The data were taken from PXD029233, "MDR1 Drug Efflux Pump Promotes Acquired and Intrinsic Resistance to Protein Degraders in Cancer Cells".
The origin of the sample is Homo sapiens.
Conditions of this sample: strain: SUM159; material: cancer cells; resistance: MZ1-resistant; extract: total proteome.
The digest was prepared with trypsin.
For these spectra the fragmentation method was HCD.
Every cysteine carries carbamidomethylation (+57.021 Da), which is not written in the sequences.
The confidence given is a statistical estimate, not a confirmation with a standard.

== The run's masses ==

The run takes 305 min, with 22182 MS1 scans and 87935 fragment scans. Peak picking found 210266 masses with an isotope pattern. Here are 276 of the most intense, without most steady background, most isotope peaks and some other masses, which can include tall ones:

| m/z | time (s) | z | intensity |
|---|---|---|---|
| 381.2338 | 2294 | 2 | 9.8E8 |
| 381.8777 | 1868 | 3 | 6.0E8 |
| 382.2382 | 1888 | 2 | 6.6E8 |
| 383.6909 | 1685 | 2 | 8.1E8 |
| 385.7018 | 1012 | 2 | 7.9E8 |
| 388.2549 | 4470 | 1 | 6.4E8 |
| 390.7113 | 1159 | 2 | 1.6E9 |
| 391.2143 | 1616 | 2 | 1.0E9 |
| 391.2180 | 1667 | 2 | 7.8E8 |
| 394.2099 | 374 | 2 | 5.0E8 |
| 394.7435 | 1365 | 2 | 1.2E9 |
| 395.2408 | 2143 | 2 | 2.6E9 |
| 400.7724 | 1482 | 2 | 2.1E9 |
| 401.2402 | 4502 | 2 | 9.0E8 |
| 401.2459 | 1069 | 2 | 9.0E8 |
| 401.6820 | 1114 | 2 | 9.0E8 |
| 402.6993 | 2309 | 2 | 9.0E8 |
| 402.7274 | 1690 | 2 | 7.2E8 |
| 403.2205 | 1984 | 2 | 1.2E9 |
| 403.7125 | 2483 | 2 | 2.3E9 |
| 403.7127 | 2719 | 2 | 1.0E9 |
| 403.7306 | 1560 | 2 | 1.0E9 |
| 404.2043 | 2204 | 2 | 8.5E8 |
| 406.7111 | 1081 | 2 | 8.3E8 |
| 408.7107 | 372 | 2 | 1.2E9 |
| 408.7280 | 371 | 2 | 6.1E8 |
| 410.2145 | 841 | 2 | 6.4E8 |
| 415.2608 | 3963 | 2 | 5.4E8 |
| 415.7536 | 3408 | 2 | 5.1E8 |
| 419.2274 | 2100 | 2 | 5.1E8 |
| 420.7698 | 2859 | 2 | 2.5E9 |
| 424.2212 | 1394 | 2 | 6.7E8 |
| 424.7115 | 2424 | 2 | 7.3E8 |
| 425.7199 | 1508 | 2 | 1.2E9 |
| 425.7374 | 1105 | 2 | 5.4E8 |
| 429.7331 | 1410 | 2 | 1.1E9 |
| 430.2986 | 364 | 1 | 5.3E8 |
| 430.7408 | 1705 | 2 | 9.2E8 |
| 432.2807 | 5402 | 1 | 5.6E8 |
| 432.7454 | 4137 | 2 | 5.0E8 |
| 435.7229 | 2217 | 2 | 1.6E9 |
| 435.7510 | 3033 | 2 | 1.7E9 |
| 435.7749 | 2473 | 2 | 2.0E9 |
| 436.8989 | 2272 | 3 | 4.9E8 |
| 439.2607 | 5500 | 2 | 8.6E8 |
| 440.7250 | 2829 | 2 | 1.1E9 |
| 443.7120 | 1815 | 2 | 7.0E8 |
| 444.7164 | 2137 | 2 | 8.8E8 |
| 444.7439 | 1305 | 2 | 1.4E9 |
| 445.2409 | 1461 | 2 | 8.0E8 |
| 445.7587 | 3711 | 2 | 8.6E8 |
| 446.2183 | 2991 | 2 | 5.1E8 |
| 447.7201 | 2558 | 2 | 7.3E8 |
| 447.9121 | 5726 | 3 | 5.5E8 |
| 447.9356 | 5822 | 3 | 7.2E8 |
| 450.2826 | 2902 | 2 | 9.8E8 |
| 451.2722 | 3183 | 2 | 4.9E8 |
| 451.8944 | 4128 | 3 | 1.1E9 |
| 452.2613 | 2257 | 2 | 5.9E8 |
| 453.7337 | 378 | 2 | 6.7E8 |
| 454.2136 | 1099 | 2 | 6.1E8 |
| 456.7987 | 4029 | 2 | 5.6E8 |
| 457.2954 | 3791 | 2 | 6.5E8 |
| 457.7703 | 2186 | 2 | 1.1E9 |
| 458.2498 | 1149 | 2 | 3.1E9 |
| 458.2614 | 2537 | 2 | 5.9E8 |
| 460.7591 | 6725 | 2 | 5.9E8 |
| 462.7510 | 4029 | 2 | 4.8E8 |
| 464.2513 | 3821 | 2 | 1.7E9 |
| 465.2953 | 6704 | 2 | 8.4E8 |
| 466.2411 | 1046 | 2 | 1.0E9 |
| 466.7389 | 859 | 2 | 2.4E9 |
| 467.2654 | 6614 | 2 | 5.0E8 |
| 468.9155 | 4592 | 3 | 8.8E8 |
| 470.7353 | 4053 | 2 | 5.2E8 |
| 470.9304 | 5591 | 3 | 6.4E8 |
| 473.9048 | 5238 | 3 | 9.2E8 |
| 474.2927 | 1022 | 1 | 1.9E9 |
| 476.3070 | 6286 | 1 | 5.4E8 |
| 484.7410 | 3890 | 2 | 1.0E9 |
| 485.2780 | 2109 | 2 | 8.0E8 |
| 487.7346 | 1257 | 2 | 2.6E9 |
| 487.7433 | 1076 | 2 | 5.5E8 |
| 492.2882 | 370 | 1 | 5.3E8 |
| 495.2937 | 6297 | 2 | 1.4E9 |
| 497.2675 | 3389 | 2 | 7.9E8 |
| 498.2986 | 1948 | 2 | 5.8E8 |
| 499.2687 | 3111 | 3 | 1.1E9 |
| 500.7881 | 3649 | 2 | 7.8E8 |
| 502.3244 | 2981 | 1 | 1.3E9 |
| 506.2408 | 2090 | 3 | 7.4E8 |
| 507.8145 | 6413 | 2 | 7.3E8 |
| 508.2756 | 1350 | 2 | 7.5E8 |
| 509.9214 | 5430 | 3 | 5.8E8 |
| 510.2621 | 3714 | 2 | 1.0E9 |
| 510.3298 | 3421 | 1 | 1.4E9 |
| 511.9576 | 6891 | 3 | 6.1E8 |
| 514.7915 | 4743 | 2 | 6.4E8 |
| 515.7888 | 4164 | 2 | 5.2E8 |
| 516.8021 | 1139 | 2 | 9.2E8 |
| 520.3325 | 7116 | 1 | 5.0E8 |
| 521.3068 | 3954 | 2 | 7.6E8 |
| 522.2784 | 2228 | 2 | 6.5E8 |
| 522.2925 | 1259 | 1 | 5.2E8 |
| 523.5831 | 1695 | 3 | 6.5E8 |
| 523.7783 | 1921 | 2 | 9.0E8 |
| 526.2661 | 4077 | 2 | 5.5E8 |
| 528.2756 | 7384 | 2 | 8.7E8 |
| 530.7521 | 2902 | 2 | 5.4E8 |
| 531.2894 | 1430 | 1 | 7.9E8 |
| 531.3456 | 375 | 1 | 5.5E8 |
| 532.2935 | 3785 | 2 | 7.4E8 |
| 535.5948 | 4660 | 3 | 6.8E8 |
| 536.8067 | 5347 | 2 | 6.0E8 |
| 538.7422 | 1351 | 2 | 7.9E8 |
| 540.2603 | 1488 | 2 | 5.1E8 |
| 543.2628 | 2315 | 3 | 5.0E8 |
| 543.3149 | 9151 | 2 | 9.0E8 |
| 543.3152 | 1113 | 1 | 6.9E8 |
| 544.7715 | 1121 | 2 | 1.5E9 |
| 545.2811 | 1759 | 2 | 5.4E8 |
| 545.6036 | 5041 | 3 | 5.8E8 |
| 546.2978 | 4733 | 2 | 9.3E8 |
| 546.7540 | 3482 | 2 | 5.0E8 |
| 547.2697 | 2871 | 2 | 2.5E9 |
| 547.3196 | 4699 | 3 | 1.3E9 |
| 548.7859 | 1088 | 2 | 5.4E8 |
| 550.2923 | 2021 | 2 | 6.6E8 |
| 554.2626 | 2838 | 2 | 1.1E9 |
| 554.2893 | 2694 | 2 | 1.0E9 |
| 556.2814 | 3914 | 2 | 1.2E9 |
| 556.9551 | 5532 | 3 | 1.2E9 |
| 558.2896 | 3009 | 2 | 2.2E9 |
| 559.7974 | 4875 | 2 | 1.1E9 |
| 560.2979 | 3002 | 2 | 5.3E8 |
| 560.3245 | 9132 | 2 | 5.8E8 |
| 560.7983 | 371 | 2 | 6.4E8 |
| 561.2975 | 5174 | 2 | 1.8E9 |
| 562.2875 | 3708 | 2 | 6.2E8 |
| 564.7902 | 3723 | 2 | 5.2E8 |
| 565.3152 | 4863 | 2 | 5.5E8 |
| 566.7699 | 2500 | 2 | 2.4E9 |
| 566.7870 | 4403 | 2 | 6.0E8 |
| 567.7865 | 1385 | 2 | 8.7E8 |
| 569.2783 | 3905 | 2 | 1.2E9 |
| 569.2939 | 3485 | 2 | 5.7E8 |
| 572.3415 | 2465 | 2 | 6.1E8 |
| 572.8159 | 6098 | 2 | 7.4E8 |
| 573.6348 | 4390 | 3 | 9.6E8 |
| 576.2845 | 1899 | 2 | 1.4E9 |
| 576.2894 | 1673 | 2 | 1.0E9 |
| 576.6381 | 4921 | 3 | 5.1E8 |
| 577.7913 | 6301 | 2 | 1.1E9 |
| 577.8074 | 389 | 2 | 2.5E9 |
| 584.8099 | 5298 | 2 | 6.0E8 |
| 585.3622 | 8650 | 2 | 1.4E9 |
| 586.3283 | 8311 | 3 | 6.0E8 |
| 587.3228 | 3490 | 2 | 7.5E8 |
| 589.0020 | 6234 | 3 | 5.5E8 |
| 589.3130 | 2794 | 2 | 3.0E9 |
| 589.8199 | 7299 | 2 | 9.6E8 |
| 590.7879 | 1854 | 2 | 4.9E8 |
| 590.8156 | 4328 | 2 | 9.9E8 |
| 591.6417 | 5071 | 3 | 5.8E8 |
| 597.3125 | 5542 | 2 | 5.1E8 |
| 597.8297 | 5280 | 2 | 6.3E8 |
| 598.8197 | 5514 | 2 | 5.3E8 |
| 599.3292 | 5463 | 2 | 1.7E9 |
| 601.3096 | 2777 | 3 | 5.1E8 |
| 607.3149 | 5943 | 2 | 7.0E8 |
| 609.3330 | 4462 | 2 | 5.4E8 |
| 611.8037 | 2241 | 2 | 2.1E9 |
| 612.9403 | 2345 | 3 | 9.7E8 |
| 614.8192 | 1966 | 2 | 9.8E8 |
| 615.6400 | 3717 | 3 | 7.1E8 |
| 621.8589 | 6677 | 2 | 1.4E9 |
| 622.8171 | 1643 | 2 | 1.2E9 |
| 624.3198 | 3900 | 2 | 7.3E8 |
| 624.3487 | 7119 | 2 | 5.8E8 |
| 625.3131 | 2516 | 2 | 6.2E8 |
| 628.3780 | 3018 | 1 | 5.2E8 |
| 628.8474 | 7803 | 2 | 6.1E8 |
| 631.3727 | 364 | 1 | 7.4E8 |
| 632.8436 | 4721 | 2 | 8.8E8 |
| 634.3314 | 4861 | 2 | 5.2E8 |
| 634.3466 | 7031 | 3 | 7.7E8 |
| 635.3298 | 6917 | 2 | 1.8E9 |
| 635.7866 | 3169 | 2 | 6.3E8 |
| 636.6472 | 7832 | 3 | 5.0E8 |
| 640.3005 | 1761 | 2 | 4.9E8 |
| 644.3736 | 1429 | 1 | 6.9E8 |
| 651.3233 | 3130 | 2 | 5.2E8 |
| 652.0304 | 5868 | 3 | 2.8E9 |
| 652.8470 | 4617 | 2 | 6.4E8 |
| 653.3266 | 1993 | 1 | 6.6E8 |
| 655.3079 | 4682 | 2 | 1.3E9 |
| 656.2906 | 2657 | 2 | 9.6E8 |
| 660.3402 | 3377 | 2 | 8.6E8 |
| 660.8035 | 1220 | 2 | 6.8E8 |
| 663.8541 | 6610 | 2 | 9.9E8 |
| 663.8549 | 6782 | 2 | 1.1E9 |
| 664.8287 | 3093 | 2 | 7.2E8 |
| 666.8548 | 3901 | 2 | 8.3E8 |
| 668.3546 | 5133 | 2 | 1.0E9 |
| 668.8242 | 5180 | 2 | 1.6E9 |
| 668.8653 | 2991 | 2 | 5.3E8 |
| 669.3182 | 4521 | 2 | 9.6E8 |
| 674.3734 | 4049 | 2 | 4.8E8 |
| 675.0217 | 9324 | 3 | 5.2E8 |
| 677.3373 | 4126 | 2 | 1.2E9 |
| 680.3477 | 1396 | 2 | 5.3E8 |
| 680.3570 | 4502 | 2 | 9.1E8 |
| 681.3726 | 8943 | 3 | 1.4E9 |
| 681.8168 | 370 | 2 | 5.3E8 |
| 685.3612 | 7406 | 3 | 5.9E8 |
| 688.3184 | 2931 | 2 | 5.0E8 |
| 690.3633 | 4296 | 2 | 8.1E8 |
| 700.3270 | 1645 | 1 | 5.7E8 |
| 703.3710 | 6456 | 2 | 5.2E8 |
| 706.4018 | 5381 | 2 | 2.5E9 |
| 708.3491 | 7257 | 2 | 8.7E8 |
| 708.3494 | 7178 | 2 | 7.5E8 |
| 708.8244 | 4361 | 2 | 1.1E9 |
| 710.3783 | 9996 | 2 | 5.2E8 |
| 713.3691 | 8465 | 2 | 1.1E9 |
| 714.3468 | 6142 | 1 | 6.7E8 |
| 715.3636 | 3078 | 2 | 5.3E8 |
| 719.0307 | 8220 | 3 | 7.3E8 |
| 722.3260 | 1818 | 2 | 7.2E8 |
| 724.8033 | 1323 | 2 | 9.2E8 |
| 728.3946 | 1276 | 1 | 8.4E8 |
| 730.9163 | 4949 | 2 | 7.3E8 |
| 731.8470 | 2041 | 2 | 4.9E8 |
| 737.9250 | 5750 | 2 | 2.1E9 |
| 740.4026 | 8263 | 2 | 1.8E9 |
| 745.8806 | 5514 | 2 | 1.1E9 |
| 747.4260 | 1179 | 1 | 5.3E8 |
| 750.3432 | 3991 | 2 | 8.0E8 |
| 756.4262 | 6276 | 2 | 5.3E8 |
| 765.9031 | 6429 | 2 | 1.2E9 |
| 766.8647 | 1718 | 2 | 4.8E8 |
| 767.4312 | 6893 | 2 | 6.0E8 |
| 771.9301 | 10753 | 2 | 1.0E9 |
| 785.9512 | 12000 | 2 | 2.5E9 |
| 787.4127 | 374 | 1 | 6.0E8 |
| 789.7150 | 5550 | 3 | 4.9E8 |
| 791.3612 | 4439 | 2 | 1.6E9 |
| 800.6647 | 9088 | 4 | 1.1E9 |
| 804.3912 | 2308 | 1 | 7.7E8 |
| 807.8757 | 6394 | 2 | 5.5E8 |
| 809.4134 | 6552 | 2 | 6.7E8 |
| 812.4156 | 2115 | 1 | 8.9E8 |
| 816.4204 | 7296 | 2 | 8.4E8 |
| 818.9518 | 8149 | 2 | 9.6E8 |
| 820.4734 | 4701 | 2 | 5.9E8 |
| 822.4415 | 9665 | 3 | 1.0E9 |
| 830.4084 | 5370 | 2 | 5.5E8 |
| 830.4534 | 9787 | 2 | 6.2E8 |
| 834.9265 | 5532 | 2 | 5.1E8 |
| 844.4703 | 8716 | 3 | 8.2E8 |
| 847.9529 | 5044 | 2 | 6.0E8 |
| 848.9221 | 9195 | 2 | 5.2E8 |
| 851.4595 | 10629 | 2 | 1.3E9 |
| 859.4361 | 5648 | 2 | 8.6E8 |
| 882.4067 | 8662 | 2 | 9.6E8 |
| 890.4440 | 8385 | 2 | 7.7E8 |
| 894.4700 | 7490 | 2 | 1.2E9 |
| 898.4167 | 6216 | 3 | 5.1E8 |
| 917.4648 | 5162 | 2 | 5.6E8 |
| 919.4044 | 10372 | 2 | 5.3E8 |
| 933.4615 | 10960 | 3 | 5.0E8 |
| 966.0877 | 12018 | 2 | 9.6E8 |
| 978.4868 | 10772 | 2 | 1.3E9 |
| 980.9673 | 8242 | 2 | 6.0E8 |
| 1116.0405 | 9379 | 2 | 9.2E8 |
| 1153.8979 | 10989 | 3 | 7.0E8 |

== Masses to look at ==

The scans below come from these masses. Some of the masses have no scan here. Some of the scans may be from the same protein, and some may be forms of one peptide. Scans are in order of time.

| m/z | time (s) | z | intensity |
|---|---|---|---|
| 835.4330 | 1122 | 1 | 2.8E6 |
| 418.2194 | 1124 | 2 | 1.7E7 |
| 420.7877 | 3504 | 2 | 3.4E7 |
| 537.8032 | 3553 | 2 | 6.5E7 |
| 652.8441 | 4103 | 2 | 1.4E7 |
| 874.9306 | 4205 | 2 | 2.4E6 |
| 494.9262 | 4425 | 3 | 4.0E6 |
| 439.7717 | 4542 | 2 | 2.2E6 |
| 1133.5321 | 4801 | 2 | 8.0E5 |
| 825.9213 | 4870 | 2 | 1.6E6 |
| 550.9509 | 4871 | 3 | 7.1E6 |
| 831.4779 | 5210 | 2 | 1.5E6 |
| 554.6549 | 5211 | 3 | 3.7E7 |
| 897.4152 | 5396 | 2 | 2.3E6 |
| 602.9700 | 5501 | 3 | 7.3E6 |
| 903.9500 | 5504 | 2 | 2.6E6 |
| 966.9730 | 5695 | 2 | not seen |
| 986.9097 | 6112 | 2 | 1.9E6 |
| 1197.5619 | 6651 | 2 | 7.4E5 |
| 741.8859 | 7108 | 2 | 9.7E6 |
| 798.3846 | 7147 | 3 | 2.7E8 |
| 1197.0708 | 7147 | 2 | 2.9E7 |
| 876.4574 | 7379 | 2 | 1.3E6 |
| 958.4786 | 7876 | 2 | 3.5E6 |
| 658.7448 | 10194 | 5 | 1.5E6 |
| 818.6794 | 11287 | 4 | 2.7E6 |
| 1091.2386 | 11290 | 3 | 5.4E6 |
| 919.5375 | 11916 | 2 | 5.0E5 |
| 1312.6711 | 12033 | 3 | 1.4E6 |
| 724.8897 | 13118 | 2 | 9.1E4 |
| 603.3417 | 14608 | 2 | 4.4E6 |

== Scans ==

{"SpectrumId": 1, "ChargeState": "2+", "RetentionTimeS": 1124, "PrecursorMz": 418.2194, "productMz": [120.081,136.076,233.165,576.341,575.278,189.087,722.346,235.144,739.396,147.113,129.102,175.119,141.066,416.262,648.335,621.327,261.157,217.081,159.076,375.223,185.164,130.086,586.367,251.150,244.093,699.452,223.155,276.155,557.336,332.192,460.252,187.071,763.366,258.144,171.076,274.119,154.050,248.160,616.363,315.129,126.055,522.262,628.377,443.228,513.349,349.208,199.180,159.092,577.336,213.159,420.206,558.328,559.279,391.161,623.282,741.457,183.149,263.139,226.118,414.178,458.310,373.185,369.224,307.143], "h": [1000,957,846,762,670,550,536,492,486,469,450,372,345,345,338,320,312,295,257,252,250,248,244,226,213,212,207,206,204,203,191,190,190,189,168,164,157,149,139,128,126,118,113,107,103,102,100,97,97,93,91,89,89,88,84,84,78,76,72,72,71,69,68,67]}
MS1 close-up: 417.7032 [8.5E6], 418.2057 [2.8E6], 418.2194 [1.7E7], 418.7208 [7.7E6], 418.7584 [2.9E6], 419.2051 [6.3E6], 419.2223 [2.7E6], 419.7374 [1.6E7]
Leading candidate: LFDQANK [0.99]
Protein: Tight junction protein 2 (TJP2, Q9UDY2)
Identified fragments:
120.081	immonium F
129.102	y1-H2O+
130.086	y1-NH3+
147.113	y1+
233.165	a2+
261.157	b2+
315.129	internal-DQA
332.192	y3+
391.161	internal-FDQ
443.228	y4-NH3+
460.252	y4+
575.278	b5+
722.346	y6+

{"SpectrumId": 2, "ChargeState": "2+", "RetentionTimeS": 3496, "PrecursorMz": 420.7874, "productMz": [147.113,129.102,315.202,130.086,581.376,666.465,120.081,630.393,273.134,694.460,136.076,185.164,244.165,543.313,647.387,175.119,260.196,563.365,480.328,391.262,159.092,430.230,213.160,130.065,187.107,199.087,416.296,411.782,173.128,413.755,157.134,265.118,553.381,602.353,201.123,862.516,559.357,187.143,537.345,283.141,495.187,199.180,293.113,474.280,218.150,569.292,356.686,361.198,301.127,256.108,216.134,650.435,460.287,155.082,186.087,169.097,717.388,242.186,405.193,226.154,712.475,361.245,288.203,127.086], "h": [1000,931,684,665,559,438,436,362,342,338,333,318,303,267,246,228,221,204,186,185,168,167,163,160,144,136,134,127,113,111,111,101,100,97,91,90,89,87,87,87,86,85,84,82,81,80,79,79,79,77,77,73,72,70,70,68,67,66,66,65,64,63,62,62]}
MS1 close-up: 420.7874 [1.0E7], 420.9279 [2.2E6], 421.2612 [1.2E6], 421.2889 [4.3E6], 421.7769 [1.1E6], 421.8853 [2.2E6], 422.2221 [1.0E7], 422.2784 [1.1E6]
Leading candidate: KPKNLLK [0.95]
Protein: Transcription factor SOX-14 (SOX14, O95416)
Identified fragments:
129.102	y1-H2O+
130.086	y1-NH3+
147.113	y1+
226.154	b2+
242.186	y2-H2O+
244.165	y4++
260.196	y2+
411.782	precursor-H2O++
553.381	a5+
563.365	b5-H2O+
581.376	b5+
666.465	a6+
694.460	b6+
712.475	y6+

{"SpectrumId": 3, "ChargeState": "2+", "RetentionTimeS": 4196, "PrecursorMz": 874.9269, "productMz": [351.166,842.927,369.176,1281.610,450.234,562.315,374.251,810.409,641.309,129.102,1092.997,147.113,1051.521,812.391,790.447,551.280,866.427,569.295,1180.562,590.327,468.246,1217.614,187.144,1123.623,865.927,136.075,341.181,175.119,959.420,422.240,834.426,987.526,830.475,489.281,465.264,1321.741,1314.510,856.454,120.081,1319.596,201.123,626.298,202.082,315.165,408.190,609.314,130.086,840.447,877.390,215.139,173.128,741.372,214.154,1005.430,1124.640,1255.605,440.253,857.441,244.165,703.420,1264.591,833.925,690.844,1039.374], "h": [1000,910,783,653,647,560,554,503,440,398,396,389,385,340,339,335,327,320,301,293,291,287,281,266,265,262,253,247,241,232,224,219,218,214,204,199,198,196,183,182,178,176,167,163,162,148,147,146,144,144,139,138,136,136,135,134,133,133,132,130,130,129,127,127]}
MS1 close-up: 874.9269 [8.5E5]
Leading candidate: IN[Ammonia-loss]GTVTENM[Oxidation]SLTDARK [0.70]
Protein: Tight junction protein 2 (TJP2, Q9UDY2), if the peptide is right
Identified fragments:
129.102	y1-H2O+
130.086	y1-NH3+
147.113	y1+
173.128	internal-TV-CO
187.144	internal-LT-CO
201.123	internal-TV
215.139	internal-LT
341.181	a4+
351.166	b4-H2O+
369.176	b4+
374.251	y3+
440.253	a5+
450.234	b5-H2O+
468.246	b5+
489.281	y4+
551.280	b6-H2O+
569.295	b6+
590.327	y5+
609.314	y11-CH4SO++
641.309	y11++
690.844	y12++
703.420	y6+
741.372	y13++
790.447	y7+
812.391	b8+
842.927	precursor-CH4SO++
865.927	precursor-H2O++
866.427	precursor-NH3++
959.420	b9+
987.526	y9-CH4SO+
1051.521	y9+
1180.562	y10+
1217.614	y11-CH4SO+
1264.591	y11-NH3+
1281.610	y11+

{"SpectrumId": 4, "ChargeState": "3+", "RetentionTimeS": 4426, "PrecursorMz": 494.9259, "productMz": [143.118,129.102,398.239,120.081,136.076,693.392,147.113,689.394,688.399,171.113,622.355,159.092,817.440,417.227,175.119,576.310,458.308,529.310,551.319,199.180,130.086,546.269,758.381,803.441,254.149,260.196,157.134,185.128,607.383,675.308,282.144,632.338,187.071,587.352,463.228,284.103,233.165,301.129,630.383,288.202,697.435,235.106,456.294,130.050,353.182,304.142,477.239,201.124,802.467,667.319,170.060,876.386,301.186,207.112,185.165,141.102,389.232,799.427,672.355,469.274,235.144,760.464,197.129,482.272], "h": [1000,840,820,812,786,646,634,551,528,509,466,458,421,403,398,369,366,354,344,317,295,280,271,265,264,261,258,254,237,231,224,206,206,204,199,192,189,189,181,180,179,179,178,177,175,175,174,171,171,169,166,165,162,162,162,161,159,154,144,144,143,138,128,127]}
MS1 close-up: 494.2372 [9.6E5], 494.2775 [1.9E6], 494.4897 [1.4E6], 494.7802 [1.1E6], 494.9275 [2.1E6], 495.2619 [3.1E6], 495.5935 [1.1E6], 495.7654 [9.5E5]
Leading candidate: RM[Oxidation]LEESNLSFLK [0.99]
Protein: Caspase-8 (CASP8, Q14790)
Identified fragments:
120.081	immonium F
129.102	y1-H2O+
130.086	y1-NH3+
147.113	y1+
260.196	y2+
304.142	b2+
389.232	a3+
417.227	b3+
482.272	b4-CH4SO+
546.269	b4+
607.383	y5+
675.308	b5+
876.386	b7+

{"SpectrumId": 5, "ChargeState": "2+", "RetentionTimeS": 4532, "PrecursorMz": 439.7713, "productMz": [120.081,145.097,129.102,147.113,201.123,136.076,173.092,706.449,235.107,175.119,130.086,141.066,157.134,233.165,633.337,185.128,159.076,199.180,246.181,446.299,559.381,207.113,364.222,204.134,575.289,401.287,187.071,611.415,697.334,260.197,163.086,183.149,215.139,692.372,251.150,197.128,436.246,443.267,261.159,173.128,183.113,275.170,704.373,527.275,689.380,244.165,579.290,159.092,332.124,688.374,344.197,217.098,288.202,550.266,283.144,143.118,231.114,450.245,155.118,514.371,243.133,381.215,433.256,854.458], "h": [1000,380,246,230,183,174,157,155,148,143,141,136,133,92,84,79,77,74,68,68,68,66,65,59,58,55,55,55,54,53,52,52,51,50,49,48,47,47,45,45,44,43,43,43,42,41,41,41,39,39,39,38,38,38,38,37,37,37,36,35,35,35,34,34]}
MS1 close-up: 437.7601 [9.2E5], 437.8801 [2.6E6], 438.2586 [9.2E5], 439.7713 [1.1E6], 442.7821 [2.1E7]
Leading candidate: TAFLTVVK [0.99]
Protein: Calmodulin-regulated spectrin-associated protein 2 (CAMSAP2, Q08AD1)
Identified fragments:
120.081	immonium F
129.102	y1-H2O+
130.086	y1-NH3+
145.097	a2+
147.113	y1+
173.092	b2+
173.128	internal-TV-CO
183.113	internal-TV-H2O
201.123	internal-TV
215.139	y4-NH3++
233.165	internal-FL-CO
246.181	y2+
261.159	internal-FL
446.299	y4+
559.381	y5+
706.449	y6+

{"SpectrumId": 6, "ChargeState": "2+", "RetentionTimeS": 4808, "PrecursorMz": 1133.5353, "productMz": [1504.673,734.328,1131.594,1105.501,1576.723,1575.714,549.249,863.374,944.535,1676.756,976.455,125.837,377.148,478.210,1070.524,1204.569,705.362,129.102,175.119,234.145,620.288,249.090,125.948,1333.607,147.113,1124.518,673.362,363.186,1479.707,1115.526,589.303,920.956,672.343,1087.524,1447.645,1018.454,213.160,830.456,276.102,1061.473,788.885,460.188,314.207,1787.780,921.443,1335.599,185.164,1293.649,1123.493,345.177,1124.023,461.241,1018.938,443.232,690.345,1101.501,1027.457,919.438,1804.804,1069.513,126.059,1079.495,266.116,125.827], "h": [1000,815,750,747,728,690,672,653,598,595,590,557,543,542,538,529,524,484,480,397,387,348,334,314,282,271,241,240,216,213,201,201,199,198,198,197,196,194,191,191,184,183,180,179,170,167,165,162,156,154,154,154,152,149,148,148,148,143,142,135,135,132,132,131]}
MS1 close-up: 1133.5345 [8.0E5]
Leading candidate: LVTM[Oxidation]QTAGNEVELENAADESK picked at isotope +1 [0.99]
Protein: ATP-dependent translocase ABCB1 (ABCB1, P08183)
Identified fragments:
129.102	y1-H2O+
147.113	y1+
185.164	a2+
213.160	b2+
234.145	y2+
249.090	internal-TM[Oxidation]
276.102	internal-M[Oxidation]Q
314.207	b3+
345.177	y3-H2O+
363.186	y3+
377.148	internal-TM[Oxidation]Q
443.232	b4-H2O+
461.241	b4+
478.210	y4+
549.249	y5+
589.303	b5+
620.288	y6+
672.343	b6-H2O+
690.345	b6+
734.328	y7+
863.374	y8+
976.455	y9+
1105.501	y10+
1124.023	precursor-H2O++
1124.518	precursor-NH3++
1204.569	y11+
1333.607	y12+
1447.645	y13+
1504.673	y14+
1575.714	y15+
1576.723	y15+ M+1
1676.756	y16+
1787.780	y17-NH3+
1804.804	y17+

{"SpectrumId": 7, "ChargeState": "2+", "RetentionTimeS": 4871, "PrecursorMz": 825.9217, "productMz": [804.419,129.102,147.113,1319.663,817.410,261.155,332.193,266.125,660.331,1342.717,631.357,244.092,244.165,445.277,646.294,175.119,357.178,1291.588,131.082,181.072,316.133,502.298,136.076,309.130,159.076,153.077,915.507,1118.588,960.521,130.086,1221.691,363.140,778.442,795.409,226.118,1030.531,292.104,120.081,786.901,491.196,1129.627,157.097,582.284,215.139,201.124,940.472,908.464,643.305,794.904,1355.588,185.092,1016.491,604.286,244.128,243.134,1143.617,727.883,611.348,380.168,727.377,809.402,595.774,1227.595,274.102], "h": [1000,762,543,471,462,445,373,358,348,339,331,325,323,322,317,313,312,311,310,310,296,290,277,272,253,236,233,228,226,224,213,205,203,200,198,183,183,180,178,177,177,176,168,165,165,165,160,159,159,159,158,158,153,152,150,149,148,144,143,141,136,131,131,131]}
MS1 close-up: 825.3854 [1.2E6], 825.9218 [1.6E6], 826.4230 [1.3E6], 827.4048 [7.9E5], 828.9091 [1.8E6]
Leading candidate: [Carbamyl]-HQAQIDHYLGLANK [0.90]
Protein: Reticulon-4 (RTN4, Q9NQC3)
Identified fragments:
129.102	y1-H2O+
130.086	y1-NH3+
136.076	immonium Y
147.113	y1+
153.077	a1+
181.072	b1+
244.128	y2-NH3+
261.155	y2+
292.104	b2-NH3+
309.130	b2+
332.193	y3+
357.178	internal-QID
363.140	b3-NH3+
380.168	b3+
445.277	y4+
491.196	b4-NH3+
502.298	y5+
604.286	b5-NH3+
660.331	b11++
727.377	y13-NH3++
727.883	y13-NH3++ M+1
778.442	y7+
817.410	precursor-NH3++
915.507	y8+
1030.531	y9+
1143.617	y10+
1319.663	b11+
1342.717	y12+

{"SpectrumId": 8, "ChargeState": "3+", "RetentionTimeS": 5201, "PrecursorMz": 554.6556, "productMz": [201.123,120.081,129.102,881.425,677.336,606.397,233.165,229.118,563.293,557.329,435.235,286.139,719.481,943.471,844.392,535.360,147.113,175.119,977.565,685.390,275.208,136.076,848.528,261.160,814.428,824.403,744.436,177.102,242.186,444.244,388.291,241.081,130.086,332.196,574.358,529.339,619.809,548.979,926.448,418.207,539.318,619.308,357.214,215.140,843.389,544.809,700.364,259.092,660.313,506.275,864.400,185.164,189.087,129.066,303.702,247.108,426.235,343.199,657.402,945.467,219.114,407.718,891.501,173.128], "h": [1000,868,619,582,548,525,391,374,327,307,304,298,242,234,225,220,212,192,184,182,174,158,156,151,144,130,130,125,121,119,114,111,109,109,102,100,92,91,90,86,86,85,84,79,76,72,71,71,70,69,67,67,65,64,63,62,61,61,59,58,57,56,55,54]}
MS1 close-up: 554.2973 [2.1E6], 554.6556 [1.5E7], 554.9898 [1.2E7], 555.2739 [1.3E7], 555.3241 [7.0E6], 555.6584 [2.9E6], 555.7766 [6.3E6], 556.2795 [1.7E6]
Leading candidate: KVESLQEEIAFLKK [0.99]
Protein: Vimentin (VIM, P08670)
Identified fragments:
120.081	immonium F
129.102	y1-H2O+
130.086	y1-NH3+
147.113	y1+
275.208	y2+
303.702	y5++
332.196	internal-IAF
343.199	b6++
357.214	b3+
388.291	y3+
407.718	b7++
426.235	b4-H2O+
444.244	b4+
535.360	y4+
539.318	b5-H2O+
548.979	precursor-NH3+++
557.329	b5+
606.397	y5+
685.390	b6+
719.481	y6+
814.428	b7+
848.528	y7+
926.448	b8-NH3+
943.471	b8+
977.565	y8+

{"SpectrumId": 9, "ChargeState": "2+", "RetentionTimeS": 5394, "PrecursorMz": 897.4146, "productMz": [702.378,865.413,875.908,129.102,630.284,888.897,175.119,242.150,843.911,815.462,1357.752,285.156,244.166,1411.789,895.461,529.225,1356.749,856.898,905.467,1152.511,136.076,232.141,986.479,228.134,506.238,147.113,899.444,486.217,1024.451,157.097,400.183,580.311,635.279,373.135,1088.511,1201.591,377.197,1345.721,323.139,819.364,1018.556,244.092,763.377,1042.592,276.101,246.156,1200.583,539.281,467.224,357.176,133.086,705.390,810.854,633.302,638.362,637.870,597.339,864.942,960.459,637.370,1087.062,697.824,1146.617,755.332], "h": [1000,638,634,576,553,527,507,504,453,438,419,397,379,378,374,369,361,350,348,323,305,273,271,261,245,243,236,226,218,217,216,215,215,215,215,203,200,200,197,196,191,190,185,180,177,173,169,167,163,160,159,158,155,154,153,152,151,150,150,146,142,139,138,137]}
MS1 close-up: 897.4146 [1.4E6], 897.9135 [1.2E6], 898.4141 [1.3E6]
Leading candidate: [Carbamyl]-LQDEIQNM[Oxidation]KEEMAR [0.90]
Protein: Vimentin (VIM, P08670)
Identified fragments:
129.102	a1+
157.097	b1+
175.119	y1+
246.156	y2+
285.156	b2+
373.135	internal-QDE
377.197	y3+
400.183	b3+
486.217	internal-QDEI
506.238	y4+
529.225	b4+
633.302	y10++
635.279	y5+
697.824	y11++
755.332	y12++
763.377	y6+
810.854	y13-NH3++
819.364	y13++
865.413	precursor-CH4SO++
888.897	precursor-NH3++
960.459	y8-CH4SO+
1024.451	y8+
1088.511	y9-CH4SO+
1152.511	y9+
1201.591	y10-CH4SO+

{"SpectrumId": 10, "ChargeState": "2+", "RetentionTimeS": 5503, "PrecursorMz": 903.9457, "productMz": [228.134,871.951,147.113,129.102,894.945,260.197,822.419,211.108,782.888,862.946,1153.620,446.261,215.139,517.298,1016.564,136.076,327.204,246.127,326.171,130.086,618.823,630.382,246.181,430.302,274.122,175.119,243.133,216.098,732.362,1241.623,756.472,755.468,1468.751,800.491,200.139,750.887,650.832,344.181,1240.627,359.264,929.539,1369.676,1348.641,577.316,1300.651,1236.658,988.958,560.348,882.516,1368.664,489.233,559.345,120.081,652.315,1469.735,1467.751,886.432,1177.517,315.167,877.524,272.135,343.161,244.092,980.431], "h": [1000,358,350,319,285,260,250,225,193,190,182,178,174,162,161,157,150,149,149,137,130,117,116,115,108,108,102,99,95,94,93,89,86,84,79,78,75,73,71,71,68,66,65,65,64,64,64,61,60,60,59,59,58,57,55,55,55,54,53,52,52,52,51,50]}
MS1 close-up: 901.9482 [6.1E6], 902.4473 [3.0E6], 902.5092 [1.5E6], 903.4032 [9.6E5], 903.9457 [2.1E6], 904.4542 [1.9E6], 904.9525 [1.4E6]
Leading candidate: EITYM[Oxidation]HSEGILAGELK [0.90]
Protein: Glutamine--fructose-6-phosphate aminotransferase [isomerizing] 1 (GFPT1, Q06210) (or a close relative)
Identified fragments:
129.102	y1-H2O+
130.086	y1-NH3+
136.076	immonium Y
147.113	y1+
215.139	a2+
243.133	b2+
260.197	y2+
326.171	b3-H2O+
344.181	b3+
446.261	y4+
489.233	b4-H2O+
517.298	y5+
577.316	y11++
630.382	y6+
650.832	y12++
732.362	y13++
750.887	y14-CH4SO++
782.888	y14++
800.491	y8+
871.951	precursor-CH4SO++
894.945	precursor-H2O++
929.539	y9+
1016.564	y10+
1153.620	y11+
1177.517	b10+
1236.658	y12-CH4SO+
1300.651	y12+

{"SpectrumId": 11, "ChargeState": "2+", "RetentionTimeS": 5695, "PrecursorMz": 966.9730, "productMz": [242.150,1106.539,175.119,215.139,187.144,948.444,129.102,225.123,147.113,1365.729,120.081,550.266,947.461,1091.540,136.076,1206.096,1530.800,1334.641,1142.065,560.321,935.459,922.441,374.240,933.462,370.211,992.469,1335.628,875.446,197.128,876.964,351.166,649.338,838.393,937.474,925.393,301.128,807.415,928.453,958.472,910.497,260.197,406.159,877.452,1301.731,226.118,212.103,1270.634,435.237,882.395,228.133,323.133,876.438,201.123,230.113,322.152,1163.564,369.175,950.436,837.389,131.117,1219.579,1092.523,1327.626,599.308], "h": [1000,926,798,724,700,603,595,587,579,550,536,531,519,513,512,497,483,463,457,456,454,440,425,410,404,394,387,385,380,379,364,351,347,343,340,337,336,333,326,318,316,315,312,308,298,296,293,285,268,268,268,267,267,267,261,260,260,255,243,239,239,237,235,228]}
Leading candidate: LQQTQN[Deamidated]QVDEVVDIM[Oxidation]R [0.95]
Protein: Vesicle-associated membrane protein 3 (VAMP3, Q15836)
Identified fragments:
175.119	y1+
225.123	b2-NH3+
242.150	b2+
322.152	y2+
370.211	b3+
435.237	y3+
550.266	y4+
599.308	b5+
649.338	y5+
837.389	y14-H2O++
877.452	y7+
958.472	precursor-NH3++
992.469	y8+
1091.540	y9+
1219.579	y10+
1270.634	y11-CH4SO+
1334.641	y11+

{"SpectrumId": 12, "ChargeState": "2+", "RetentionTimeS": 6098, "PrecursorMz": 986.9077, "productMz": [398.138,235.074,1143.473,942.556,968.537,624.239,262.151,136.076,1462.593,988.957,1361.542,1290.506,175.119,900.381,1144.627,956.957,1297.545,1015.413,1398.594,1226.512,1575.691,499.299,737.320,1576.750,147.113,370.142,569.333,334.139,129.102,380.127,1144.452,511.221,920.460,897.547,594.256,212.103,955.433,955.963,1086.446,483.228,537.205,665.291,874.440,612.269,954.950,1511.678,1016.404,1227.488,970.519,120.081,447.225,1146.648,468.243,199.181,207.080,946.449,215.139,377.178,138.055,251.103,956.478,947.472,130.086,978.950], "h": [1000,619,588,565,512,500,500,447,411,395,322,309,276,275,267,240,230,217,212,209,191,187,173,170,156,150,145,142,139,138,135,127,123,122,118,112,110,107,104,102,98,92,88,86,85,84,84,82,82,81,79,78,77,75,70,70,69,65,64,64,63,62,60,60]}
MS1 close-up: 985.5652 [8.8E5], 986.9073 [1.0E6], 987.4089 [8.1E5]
Leading candidate: M[Oxidation]SYLTAM[Oxidation]GADYLSCDSR [0.99]
Protein: Tight junction protein 2 (TJP2, Q9UDY2)
Identified fragments:
136.076	immonium Y
175.119	y1+
207.080	a2+
215.139	internal-LT
235.074	b2+
251.103	internal-SY
262.151	y2+
334.139	b3-CH4SO+
370.142	a3+
377.178	y3+
380.127	b3-H2O+
398.138	b3+
447.225	b4-CH4SO+
483.228	a4+
511.221	b4+
537.205	y4+
594.256	b5-H2O+
612.269	b5+
624.239	y5+
665.291	b6-H2O+
737.320	y6+
900.381	y7+
1015.413	y8+
1086.446	y9+
1143.473	y10+
1226.512	y11-CH4SO+
1290.506	y11+
1297.545	y12-CH4SO+
1361.542	y12+
1398.594	y13-CH4SO+
1462.593	y13+
1511.678	y14-CH4SO+

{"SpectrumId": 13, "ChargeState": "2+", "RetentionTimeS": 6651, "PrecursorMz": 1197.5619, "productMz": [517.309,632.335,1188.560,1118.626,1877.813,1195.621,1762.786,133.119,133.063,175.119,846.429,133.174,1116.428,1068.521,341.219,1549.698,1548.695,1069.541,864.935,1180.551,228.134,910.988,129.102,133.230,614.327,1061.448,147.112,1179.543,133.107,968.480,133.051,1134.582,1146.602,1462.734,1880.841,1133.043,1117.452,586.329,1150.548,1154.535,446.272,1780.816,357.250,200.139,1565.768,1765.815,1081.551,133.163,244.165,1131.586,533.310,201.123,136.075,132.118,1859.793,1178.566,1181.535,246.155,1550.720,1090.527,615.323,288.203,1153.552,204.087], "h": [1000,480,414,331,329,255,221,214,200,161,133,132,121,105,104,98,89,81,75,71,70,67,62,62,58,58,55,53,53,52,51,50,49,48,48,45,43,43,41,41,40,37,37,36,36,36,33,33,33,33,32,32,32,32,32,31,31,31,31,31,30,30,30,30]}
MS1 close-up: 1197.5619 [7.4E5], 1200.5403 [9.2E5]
Leading candidate: EEAENTLQSFRQDVDN[Deamidated]ASLAR [0.90]
Protein: Vimentin (VIM, P08670)
Identified fragments:
175.119	y1+
201.123	internal-SL
246.155	y2+
446.272	y4+
517.309	y5+
614.327	y6-H2O+
632.335	y6+
846.429	y8+
968.480	y17++
1068.521	y19++
1133.043	y20++
1188.560	precursor-H2O++
1548.695	b13+
1549.698	b13+ M+1
1762.786	b15+
1859.793	b16-H2O+
1877.813	b16+

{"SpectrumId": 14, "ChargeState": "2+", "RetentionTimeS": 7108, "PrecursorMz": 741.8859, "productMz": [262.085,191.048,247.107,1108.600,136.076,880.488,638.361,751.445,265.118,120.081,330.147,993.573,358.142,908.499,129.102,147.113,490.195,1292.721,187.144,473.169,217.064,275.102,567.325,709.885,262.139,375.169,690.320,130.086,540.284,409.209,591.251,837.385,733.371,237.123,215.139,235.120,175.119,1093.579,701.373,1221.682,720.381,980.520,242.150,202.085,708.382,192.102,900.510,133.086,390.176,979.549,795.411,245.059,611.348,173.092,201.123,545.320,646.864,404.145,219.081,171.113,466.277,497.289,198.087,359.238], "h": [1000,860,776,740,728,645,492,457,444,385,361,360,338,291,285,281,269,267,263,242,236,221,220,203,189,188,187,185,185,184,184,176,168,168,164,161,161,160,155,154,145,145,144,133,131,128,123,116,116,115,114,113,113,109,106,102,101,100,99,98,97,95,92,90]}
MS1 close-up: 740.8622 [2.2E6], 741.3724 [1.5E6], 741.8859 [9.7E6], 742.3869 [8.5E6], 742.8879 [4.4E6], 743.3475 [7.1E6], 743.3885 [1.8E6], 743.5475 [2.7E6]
Leading candidate: [Carbamyl]-M[Oxidation]ALDIEIATYRK [0.90]
Protein: Vimentin (VIM, P08670) (or a close relative)
Identified fragments:
129.102	y1-H2O+
130.086	y1-NH3+
136.076	immonium Y
147.113	y1+
173.092	internal-AT
191.048	b1+
198.087	b2-CH4SO+
237.123	internal-TY-CO
247.107	internal-TY-H2O
262.085	b2+
265.118	internal-TY
375.169	b3+
466.277	y3+
490.195	b4+
497.289	y8++
567.325	y4+
611.348	y10++
638.361	y5+
646.864	y11++
709.885	precursor-CH4SO++
733.371	precursor-NH3++
751.445	y6+
880.488	y7+
993.573	y8+
1108.600	y9+
1221.682	y10+
1292.721	y11+

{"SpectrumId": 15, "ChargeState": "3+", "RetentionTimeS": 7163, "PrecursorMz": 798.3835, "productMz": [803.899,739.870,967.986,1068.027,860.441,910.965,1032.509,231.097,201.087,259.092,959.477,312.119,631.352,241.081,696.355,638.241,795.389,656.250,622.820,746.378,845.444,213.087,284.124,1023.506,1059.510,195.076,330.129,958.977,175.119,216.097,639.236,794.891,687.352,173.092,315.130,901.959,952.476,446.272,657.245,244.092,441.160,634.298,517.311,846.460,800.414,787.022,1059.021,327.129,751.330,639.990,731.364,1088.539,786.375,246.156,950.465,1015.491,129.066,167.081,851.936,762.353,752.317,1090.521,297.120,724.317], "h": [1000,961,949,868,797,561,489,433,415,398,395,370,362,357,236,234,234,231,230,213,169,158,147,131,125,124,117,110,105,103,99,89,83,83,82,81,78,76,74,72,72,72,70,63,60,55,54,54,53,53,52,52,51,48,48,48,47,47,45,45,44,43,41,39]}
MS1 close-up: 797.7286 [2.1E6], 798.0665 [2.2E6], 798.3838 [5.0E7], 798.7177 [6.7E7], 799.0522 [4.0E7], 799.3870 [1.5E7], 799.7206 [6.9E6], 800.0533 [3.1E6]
Against scan 13, this peptide measures about 0.98 Da lighter. The peaks in common include scan 13's y1+, y2+, y4+ and y5+. Moved by the same mass, divided by the ion's charge: that scan's y6+ to 631.352, y8+ to 845.444, y17++ to 967.986, y19++ to 1068.027.
Leading candidate: EEAENTLQSFRQDVDNASLAR [0.99]
Protein: Vimentin (VIM, P08670)
Identified fragments:
173.092	internal-EA-CO
175.119	y1+
201.087	internal-EA
216.097	internal-NT
231.097	a2+
241.081	b2-H2O+
244.092	internal-EN
246.156	y2+
259.092	b2+
297.120	internal-AEN-H2O
312.119	b3-H2O+
315.130	internal-AEN
330.129	b3+
441.160	b4-H2O+
446.272	y4+
517.311	y5+
622.820	y11++
631.352	y6+
656.250	b6-H2O+
687.352	y12-H2O++
696.355	y12++
731.364	y13-NH3++
739.870	y13++
746.378	y7+
794.891	y14-H2O++
795.389	y14-NH3++
803.899	y14++
845.444	y8+
860.441	y15++
901.959	y16-H2O++
910.965	y16++
958.977	y17-H2O++
959.477	y17-NH3++
967.986	y17++
1023.506	y18-H2O++
1032.509	y18++
1059.021	y19-H2O++
1059.510	y19-NH3++
1068.027	y19++
1088.539	y10+

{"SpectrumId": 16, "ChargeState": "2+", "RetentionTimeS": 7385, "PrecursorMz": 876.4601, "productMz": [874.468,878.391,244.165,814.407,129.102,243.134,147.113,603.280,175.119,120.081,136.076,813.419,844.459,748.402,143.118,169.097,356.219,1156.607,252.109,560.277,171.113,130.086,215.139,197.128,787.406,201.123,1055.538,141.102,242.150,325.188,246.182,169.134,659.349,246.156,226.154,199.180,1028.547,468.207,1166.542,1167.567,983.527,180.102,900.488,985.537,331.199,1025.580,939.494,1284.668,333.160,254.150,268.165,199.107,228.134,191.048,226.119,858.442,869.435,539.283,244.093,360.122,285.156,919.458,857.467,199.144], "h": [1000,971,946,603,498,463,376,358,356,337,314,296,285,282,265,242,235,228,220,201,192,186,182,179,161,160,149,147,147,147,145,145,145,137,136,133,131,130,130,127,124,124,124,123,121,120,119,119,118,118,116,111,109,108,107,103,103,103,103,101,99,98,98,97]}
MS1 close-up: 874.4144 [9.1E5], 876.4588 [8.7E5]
Leading candidate: APVGPVTM[Oxidation]GLPLPM[Oxidation]DPK [0.99]
Protein: Nuclear receptor corepressor 2 (NCOR2, Q9Y618)
Identified fragments:
129.102	y1-H2O+
130.086	y1-NH3+
141.102	a2+
147.113	y1+
169.097	b2+
226.154	y2-H2O+
244.165	y2+
254.150	internal-PVG
268.165	b3+
325.188	b4+
360.122	internal-PM[Oxidation]D
539.283	y5-CH4SO+
603.280	y5+
813.419	y7+
844.459	precursor-CH4SO++
939.494	b10+
983.527	y9+

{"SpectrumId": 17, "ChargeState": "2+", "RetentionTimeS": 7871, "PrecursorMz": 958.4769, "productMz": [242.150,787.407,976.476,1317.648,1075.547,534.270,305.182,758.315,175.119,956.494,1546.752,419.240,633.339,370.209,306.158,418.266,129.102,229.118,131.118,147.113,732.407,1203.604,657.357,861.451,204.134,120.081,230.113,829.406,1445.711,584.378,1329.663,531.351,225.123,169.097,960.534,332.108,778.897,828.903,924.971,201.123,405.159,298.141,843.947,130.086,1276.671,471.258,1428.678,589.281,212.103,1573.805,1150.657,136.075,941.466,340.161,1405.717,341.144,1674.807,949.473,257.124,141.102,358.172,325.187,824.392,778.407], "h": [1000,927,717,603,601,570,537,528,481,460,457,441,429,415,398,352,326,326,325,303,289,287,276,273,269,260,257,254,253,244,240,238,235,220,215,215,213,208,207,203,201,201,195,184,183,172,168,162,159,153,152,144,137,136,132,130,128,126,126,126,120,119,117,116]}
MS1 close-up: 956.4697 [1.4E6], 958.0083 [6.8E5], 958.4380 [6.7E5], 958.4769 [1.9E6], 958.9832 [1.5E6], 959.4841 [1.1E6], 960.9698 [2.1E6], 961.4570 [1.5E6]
Against scan 11, this peptide measures about 16.99 Da lighter. The peaks in common include that scan's b2+, b3+ and y1+. Moved by the same mass: scan 11's y11+ to 1317.648.
Leading candidate: LQQTQNQVDEVVDIMR [0.90]
Protein: Vesicle-associated membrane protein 3 (VAMP3, Q15836)
Identified fragments:
175.119	y1+
201.123	internal-EV-CO
212.103	internal-QT-H2O
225.123	b2-NH3+
229.118	internal-EV
230.113	internal-QT
242.150	b2+
257.124	internal-QQ
306.158	y2+
340.161	internal-QQT-H2O
358.172	internal-QQT
370.209	b3+
419.240	y3+
471.258	b4+
534.270	y4+
633.339	y5+
732.407	y6+
824.392	b7-NH3+
828.903	y14-H2O++
829.406	y14-H2O++ M+1
861.451	y7+
949.473	precursor-H2O++
976.476	y8+
1075.547	y9+
1203.604	y10+
1317.648	y11+
1428.678	y12-NH3+
1445.711	y12+
1546.752	y13+
1674.807	y14+

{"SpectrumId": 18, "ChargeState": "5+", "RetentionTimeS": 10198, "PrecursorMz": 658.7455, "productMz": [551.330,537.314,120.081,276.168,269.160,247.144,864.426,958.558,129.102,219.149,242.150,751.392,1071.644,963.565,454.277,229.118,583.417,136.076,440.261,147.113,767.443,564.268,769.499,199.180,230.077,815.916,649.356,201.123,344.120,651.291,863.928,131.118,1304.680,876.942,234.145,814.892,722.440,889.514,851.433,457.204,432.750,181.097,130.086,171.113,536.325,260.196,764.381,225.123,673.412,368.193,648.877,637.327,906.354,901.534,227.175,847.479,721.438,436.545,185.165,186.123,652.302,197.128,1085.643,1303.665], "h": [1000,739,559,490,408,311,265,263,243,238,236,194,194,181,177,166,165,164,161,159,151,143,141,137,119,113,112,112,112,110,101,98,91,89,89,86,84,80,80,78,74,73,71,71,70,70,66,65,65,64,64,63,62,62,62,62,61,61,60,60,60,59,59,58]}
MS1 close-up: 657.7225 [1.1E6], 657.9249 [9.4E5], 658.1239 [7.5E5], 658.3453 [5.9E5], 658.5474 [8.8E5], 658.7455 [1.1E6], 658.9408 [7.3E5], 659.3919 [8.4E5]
Leading candidate: KPAAGLSAAPVPTAPAAGAPLM[Oxidation]DFGNDFVPPAPR picked at isotope +2 [0.55]; KPAAGLSAAPVPTAPAAGAPLM[Oxidation]DFGN[Deamidated]DFVPPAPR picked at isotope +1 [0.05]
Protein: Reticulon-4 (RTN4, Q9NQC3), if the peptide is right
Identified fragments for the first candidate:
120.081	immonium F
242.150	internal-AGL
269.160	y5++
368.193	internal-PAAGA
432.750	b10++
440.261	y4+
537.314	y5+
767.443	b9+
963.565	b11+

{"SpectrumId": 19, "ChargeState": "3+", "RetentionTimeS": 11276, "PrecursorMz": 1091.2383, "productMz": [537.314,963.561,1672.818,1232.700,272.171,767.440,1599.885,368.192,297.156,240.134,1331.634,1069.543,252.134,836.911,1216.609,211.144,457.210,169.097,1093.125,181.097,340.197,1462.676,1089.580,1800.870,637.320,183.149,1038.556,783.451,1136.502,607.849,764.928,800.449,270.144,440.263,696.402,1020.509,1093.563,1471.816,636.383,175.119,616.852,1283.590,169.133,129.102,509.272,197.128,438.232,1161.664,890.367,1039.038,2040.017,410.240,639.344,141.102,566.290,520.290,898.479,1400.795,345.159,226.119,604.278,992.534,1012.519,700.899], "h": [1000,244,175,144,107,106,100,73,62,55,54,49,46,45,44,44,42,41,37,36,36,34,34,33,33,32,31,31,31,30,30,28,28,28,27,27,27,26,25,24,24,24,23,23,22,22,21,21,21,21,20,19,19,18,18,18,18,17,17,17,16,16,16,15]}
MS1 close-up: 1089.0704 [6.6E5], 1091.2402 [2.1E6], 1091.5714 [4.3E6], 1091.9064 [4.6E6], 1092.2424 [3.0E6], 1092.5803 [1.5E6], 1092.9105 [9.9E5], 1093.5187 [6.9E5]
Leading candidate: KPAAGLSAAPVPTAPAAGAPLMDFGNDFVPPAPR [0.99]
Protein: Reticulon-4 (RTN4, Q9NQC3)
Identified fragments:
141.102	internal-PA-CO
169.097	internal-PA
169.133	internal-PV-CO
175.119	y1+
183.149	internal-PL-CO
197.128	internal-PV
211.144	internal-PL
226.119	internal-GAP
240.134	internal-PAA
252.134	internal-PTA-H2O
270.144	internal-PTA
272.171	y2+
297.156	internal-PAAG
368.192	internal-PAAGA
410.240	internal-PAAGL
438.232	internal-PTAPA
440.263	y4+
457.210	internal-PLMD
509.272	internal-PTAPAA
520.290	y5-NH3+
537.314	y5+
604.278	internal-PLMDF
607.849	b14-H2O++
616.852	b14++
636.383	y6+
696.402	b8+
700.899	b16++
764.928	b18++
767.440	b9+
783.451	y7+
800.449	b19++
836.911	y15++
898.479	y8+
963.561	b11+
1012.519	y9+
1020.509	y20++
1069.543	y10+
1093.563	b24-NH3++
1161.664	b13+
1216.609	y11+
1232.700	b14+
1331.634	y12+
1400.795	b16+
1462.676	y13+
1471.816	b17+
1599.885	b19+
1672.818	y15+
1800.870	y17+
2040.017	y20+

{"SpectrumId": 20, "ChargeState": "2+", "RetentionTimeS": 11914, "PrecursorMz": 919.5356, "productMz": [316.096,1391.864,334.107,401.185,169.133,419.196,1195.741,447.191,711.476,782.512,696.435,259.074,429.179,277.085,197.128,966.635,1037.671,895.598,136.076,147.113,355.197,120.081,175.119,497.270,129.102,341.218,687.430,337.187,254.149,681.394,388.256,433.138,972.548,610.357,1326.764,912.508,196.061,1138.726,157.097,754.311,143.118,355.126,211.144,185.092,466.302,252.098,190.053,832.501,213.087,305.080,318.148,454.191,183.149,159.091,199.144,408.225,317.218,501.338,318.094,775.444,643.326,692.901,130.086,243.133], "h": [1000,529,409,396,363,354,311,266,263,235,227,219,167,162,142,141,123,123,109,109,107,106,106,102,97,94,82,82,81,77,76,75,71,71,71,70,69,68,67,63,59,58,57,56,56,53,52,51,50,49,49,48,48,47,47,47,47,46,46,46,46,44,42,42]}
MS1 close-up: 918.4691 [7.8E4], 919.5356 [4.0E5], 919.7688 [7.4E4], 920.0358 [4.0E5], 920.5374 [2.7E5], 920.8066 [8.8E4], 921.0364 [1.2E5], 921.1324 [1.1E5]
Leading candidate: EM[Oxidation]GLPVGTAAIAPIIAAVK [0.90]
Protein: Zinc phosphodiesterase ELAC protein 2 (ELAC2, Q9BQ52)
Identified fragments:
129.102	y1-H2O+
130.086	y1-NH3+
147.113	y1+
157.097	internal-VG
169.133	internal-PV-CO
183.149	internal-LP-CO
197.128	internal-PV
211.144	internal-LP
213.087	b2-CH4SO+
254.149	internal-PVG
259.074	b2-H2O+
277.085	b2+
316.096	b3-H2O+
317.218	y3+
318.148	internal-M[Oxidation]GL
334.107	b3+
355.197	internal-PVGT
388.256	y4+
419.196	a4+
429.179	b4-H2O+
447.191	b4+
466.302	internal-PIIAA
497.270	internal-PVGTAA
501.338	y5+
687.430	y15-H2O++
696.435	y15++
711.476	y7+
782.512	y8+
895.598	y9+
966.635	y10+
1037.671	y11+
1138.726	y12+
1195.741	y13+
1391.864	y15+

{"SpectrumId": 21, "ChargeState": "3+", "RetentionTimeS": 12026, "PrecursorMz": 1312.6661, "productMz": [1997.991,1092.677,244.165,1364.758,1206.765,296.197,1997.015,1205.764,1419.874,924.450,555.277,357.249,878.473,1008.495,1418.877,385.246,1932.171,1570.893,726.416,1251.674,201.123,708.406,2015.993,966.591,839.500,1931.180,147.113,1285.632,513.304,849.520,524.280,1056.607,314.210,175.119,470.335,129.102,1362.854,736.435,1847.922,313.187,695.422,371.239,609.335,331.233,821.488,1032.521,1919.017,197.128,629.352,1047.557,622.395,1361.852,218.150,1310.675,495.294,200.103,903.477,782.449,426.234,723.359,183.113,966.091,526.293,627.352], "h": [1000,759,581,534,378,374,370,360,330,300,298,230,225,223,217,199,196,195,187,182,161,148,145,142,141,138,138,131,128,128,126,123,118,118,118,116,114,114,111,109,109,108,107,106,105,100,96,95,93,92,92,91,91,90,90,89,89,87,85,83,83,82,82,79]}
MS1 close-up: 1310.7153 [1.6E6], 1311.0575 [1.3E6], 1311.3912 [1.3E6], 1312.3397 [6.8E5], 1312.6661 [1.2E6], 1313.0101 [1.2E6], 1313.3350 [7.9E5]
Leading candidate: LTLLHNGEPLYIPVTQEPAPM[Oxidation]TEDLLEEQSEVLAK picked at isotope +2 [0.90]
Protein: Rab3 GTPase-activating protein catalytic subunit (RAB3GAP1, Q15042)
Identified fragments:
129.102	y1-H2O+
147.113	y1+
197.128	b2-H2O+
201.123	y2-NH3+
218.150	y2+
314.210	y3-NH3+
331.233	y3+
426.234	internal-PVTQ
555.277	internal-PVTQE
629.352	y6-NH3+
878.473	b8+
903.477	y8+
924.450	y16++
1008.495	y18++
1032.521	y9+
1251.674	b11+
1285.632	y23++
1364.758	b12+
1919.017	b17+
1997.991	y18-H2O+
2015.993	y18+

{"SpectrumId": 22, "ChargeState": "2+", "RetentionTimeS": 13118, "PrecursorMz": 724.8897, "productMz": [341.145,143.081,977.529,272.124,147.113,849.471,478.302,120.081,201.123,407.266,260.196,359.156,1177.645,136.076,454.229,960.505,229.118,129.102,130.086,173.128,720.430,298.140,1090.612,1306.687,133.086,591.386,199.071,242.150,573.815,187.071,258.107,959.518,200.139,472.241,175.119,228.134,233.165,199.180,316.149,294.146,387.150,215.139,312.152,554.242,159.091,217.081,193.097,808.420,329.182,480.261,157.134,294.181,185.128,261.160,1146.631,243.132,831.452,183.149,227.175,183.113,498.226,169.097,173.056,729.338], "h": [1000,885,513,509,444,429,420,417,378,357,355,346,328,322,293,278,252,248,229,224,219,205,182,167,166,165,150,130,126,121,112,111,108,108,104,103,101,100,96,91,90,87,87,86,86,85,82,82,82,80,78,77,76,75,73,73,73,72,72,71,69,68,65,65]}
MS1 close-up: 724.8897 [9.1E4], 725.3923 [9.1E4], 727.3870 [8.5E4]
Leading candidate: [Carbamyl]-VESLQEEIAFLK [0.90]
Protein: Vimentin (VIM, P08670)
Identified fragments:
120.081	immonium F
129.102	y1-H2O+
130.086	y1-NH3+
143.081	b1+
147.113	y1+
157.134	internal-IA-CO
173.128	internal-SL-CO
183.113	internal-SL-H2O
185.128	internal-IA
199.071	internal-ES-H2O
201.123	internal-SL
215.139	internal-EI-CO
217.081	internal-ES
233.165	internal-FL-CO
242.150	internal-LQ
243.132	internal-EI
258.107	internal-QE
260.196	y2+
261.160	internal-FL
272.124	b2+
329.182	internal-SLQ
341.145	b3-H2O+
359.156	b3+
387.150	internal-QEE
407.266	y3+
454.229	b4-H2O+
472.241	b4+
478.302	y4+
480.261	y8-H2O++
591.386	y5+
720.430	y6+
729.338	b6+
831.452	y7-H2O+
849.471	y7+
959.518	y8-H2O+
960.505	y8-NH3+
977.529	y8+
1090.612	y9+
1177.645	y10+
1306.687	y11+

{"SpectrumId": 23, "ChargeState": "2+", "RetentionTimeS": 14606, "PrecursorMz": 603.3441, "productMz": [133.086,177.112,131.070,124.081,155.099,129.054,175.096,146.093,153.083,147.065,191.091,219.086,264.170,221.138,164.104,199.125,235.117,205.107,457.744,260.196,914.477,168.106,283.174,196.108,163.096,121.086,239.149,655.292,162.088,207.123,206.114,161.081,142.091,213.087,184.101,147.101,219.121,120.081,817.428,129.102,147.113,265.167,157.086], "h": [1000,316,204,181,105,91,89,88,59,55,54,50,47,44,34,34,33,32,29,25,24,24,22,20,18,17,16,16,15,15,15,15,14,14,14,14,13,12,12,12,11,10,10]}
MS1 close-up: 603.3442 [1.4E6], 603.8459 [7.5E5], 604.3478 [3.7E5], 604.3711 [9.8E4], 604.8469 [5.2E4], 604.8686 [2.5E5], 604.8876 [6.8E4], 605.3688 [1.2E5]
Leading candidate: REQFKQQLK picked at isotope +1 [0.10]; KLFDQAN[Deamidated]KLK [0.10]; KLFDQ[Deamidated]ANKLK [0.05]
Identified fragments for the first candidate:
120.081	immonium F
129.102	y1-H2O+
147.113	y1+
260.196	y2+
817.428	b6+

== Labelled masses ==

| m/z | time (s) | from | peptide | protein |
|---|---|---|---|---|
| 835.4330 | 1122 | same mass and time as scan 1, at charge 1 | LFDQANK | TJP2 |
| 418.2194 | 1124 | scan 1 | LFDQANK | TJP2 |
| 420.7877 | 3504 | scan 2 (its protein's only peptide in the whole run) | KPKNLLK | SOX14 (rests on one peptide) |
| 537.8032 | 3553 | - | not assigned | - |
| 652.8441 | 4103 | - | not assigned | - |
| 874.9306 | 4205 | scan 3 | IN[Ammonia-loss]GTVTENM[Oxidation]SLTDARK (uncertain) | TJP2, if the peptide is right |
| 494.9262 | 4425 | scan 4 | RM[Oxidation]LEESNLSFLK | CASP8 |
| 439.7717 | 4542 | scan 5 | TAFLTVVK | CAMSAP2 |
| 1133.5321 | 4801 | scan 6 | LVTM[Oxidation]QTAGNEVELENAADESK picked at isotope +1 | ABCB1 |
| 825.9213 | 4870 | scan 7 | [Carbamyl]-HQAQIDHYLGLANK | RTN4 |
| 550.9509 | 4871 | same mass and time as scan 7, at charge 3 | [Carbamyl]-HQAQIDHYLGLANK | RTN4 |
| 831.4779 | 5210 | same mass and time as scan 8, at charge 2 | KVESLQEEIAFLKK | VIM |
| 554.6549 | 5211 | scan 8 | KVESLQEEIAFLKK | VIM |
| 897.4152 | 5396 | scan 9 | [Carbamyl]-LQDEIQNM[Oxidation]KEEMAR | VIM |
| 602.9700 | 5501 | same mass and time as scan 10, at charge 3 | EITYM[Oxidation]HSEGILAGELK | GFPT1 (or a close relative) |
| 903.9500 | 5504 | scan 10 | EITYM[Oxidation]HSEGILAGELK | GFPT1 (or a close relative) |
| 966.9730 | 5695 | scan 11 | LQQTQN[Deamidated]QVDEVVDIM[Oxidation]R | VAMP3 |
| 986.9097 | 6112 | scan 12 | M[Oxidation]SYLTAM[Oxidation]GADYLSCDSR | TJP2 |
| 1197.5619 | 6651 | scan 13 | EEAENTLQSFRQDVDN[Deamidated]ASLAR | VIM |
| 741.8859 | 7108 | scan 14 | [Carbamyl]-M[Oxidation]ALDIEIATYRK | VIM (or a close relative) |
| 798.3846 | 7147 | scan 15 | EEAENTLQSFRQDVDNASLAR | VIM |
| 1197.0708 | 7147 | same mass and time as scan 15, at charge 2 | EEAENTLQSFRQDVDNASLAR | VIM |
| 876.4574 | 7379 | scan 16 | APVGPVTM[Oxidation]GLPLPM[Oxidation]DPK | NCOR2 |
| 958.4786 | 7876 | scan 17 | LQQTQNQVDEVVDIMR | VAMP3 |
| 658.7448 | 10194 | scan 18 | KPAAGLSAAPVPTAPAAGAPLM[Oxidation]DFGNDFVPPAPR picked at isotope +2 (uncertain) | RTN4, if the peptide is right |
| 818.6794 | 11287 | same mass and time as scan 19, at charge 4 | KPAAGLSAAPVPTAPAAGAPLMDFGNDFVPPAPR | RTN4 |
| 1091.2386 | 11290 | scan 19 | KPAAGLSAAPVPTAPAAGAPLMDFGNDFVPPAPR | RTN4 |
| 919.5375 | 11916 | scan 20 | EM[Oxidation]GLPVGTAAIAPIIAAVK | ELAC2 |
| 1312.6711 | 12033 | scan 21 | LTLLHNGEPLYIPVTQEPAPM[Oxidation]TEDLLEEQSEVLAK picked at isotope +2 | RAB3GAP1 |
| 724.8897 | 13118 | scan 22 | [Carbamyl]-VESLQEEIAFLK | VIM |
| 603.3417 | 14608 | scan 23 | REQFKQQLK picked at isotope +1 (only a guess) | - |

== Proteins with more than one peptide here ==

- Scans 1 and 12: 2 peptides of Tight junction protein 2 (TJP2, Q9UDY2). These scans cover residues 839-845 and 901-917 of its 1190 residues. Scan 3 may belong here too.
- Scans 7 and 19: 2 peptides of Reticulon-4 (RTN4, Q9NQC3). These scans cover residues 58-91 and 1158-1171 of its 1192 residues. Scan 18 may belong here too.
- Scans 8, 9, 13, 14, 15 and 22: 5 peptides of Vimentin (VIM, P08670). These scans cover residues 197-217, 223-236, 365-378 and 391-402 of its 466 residues. 1 of the peptides could also come from a close relative.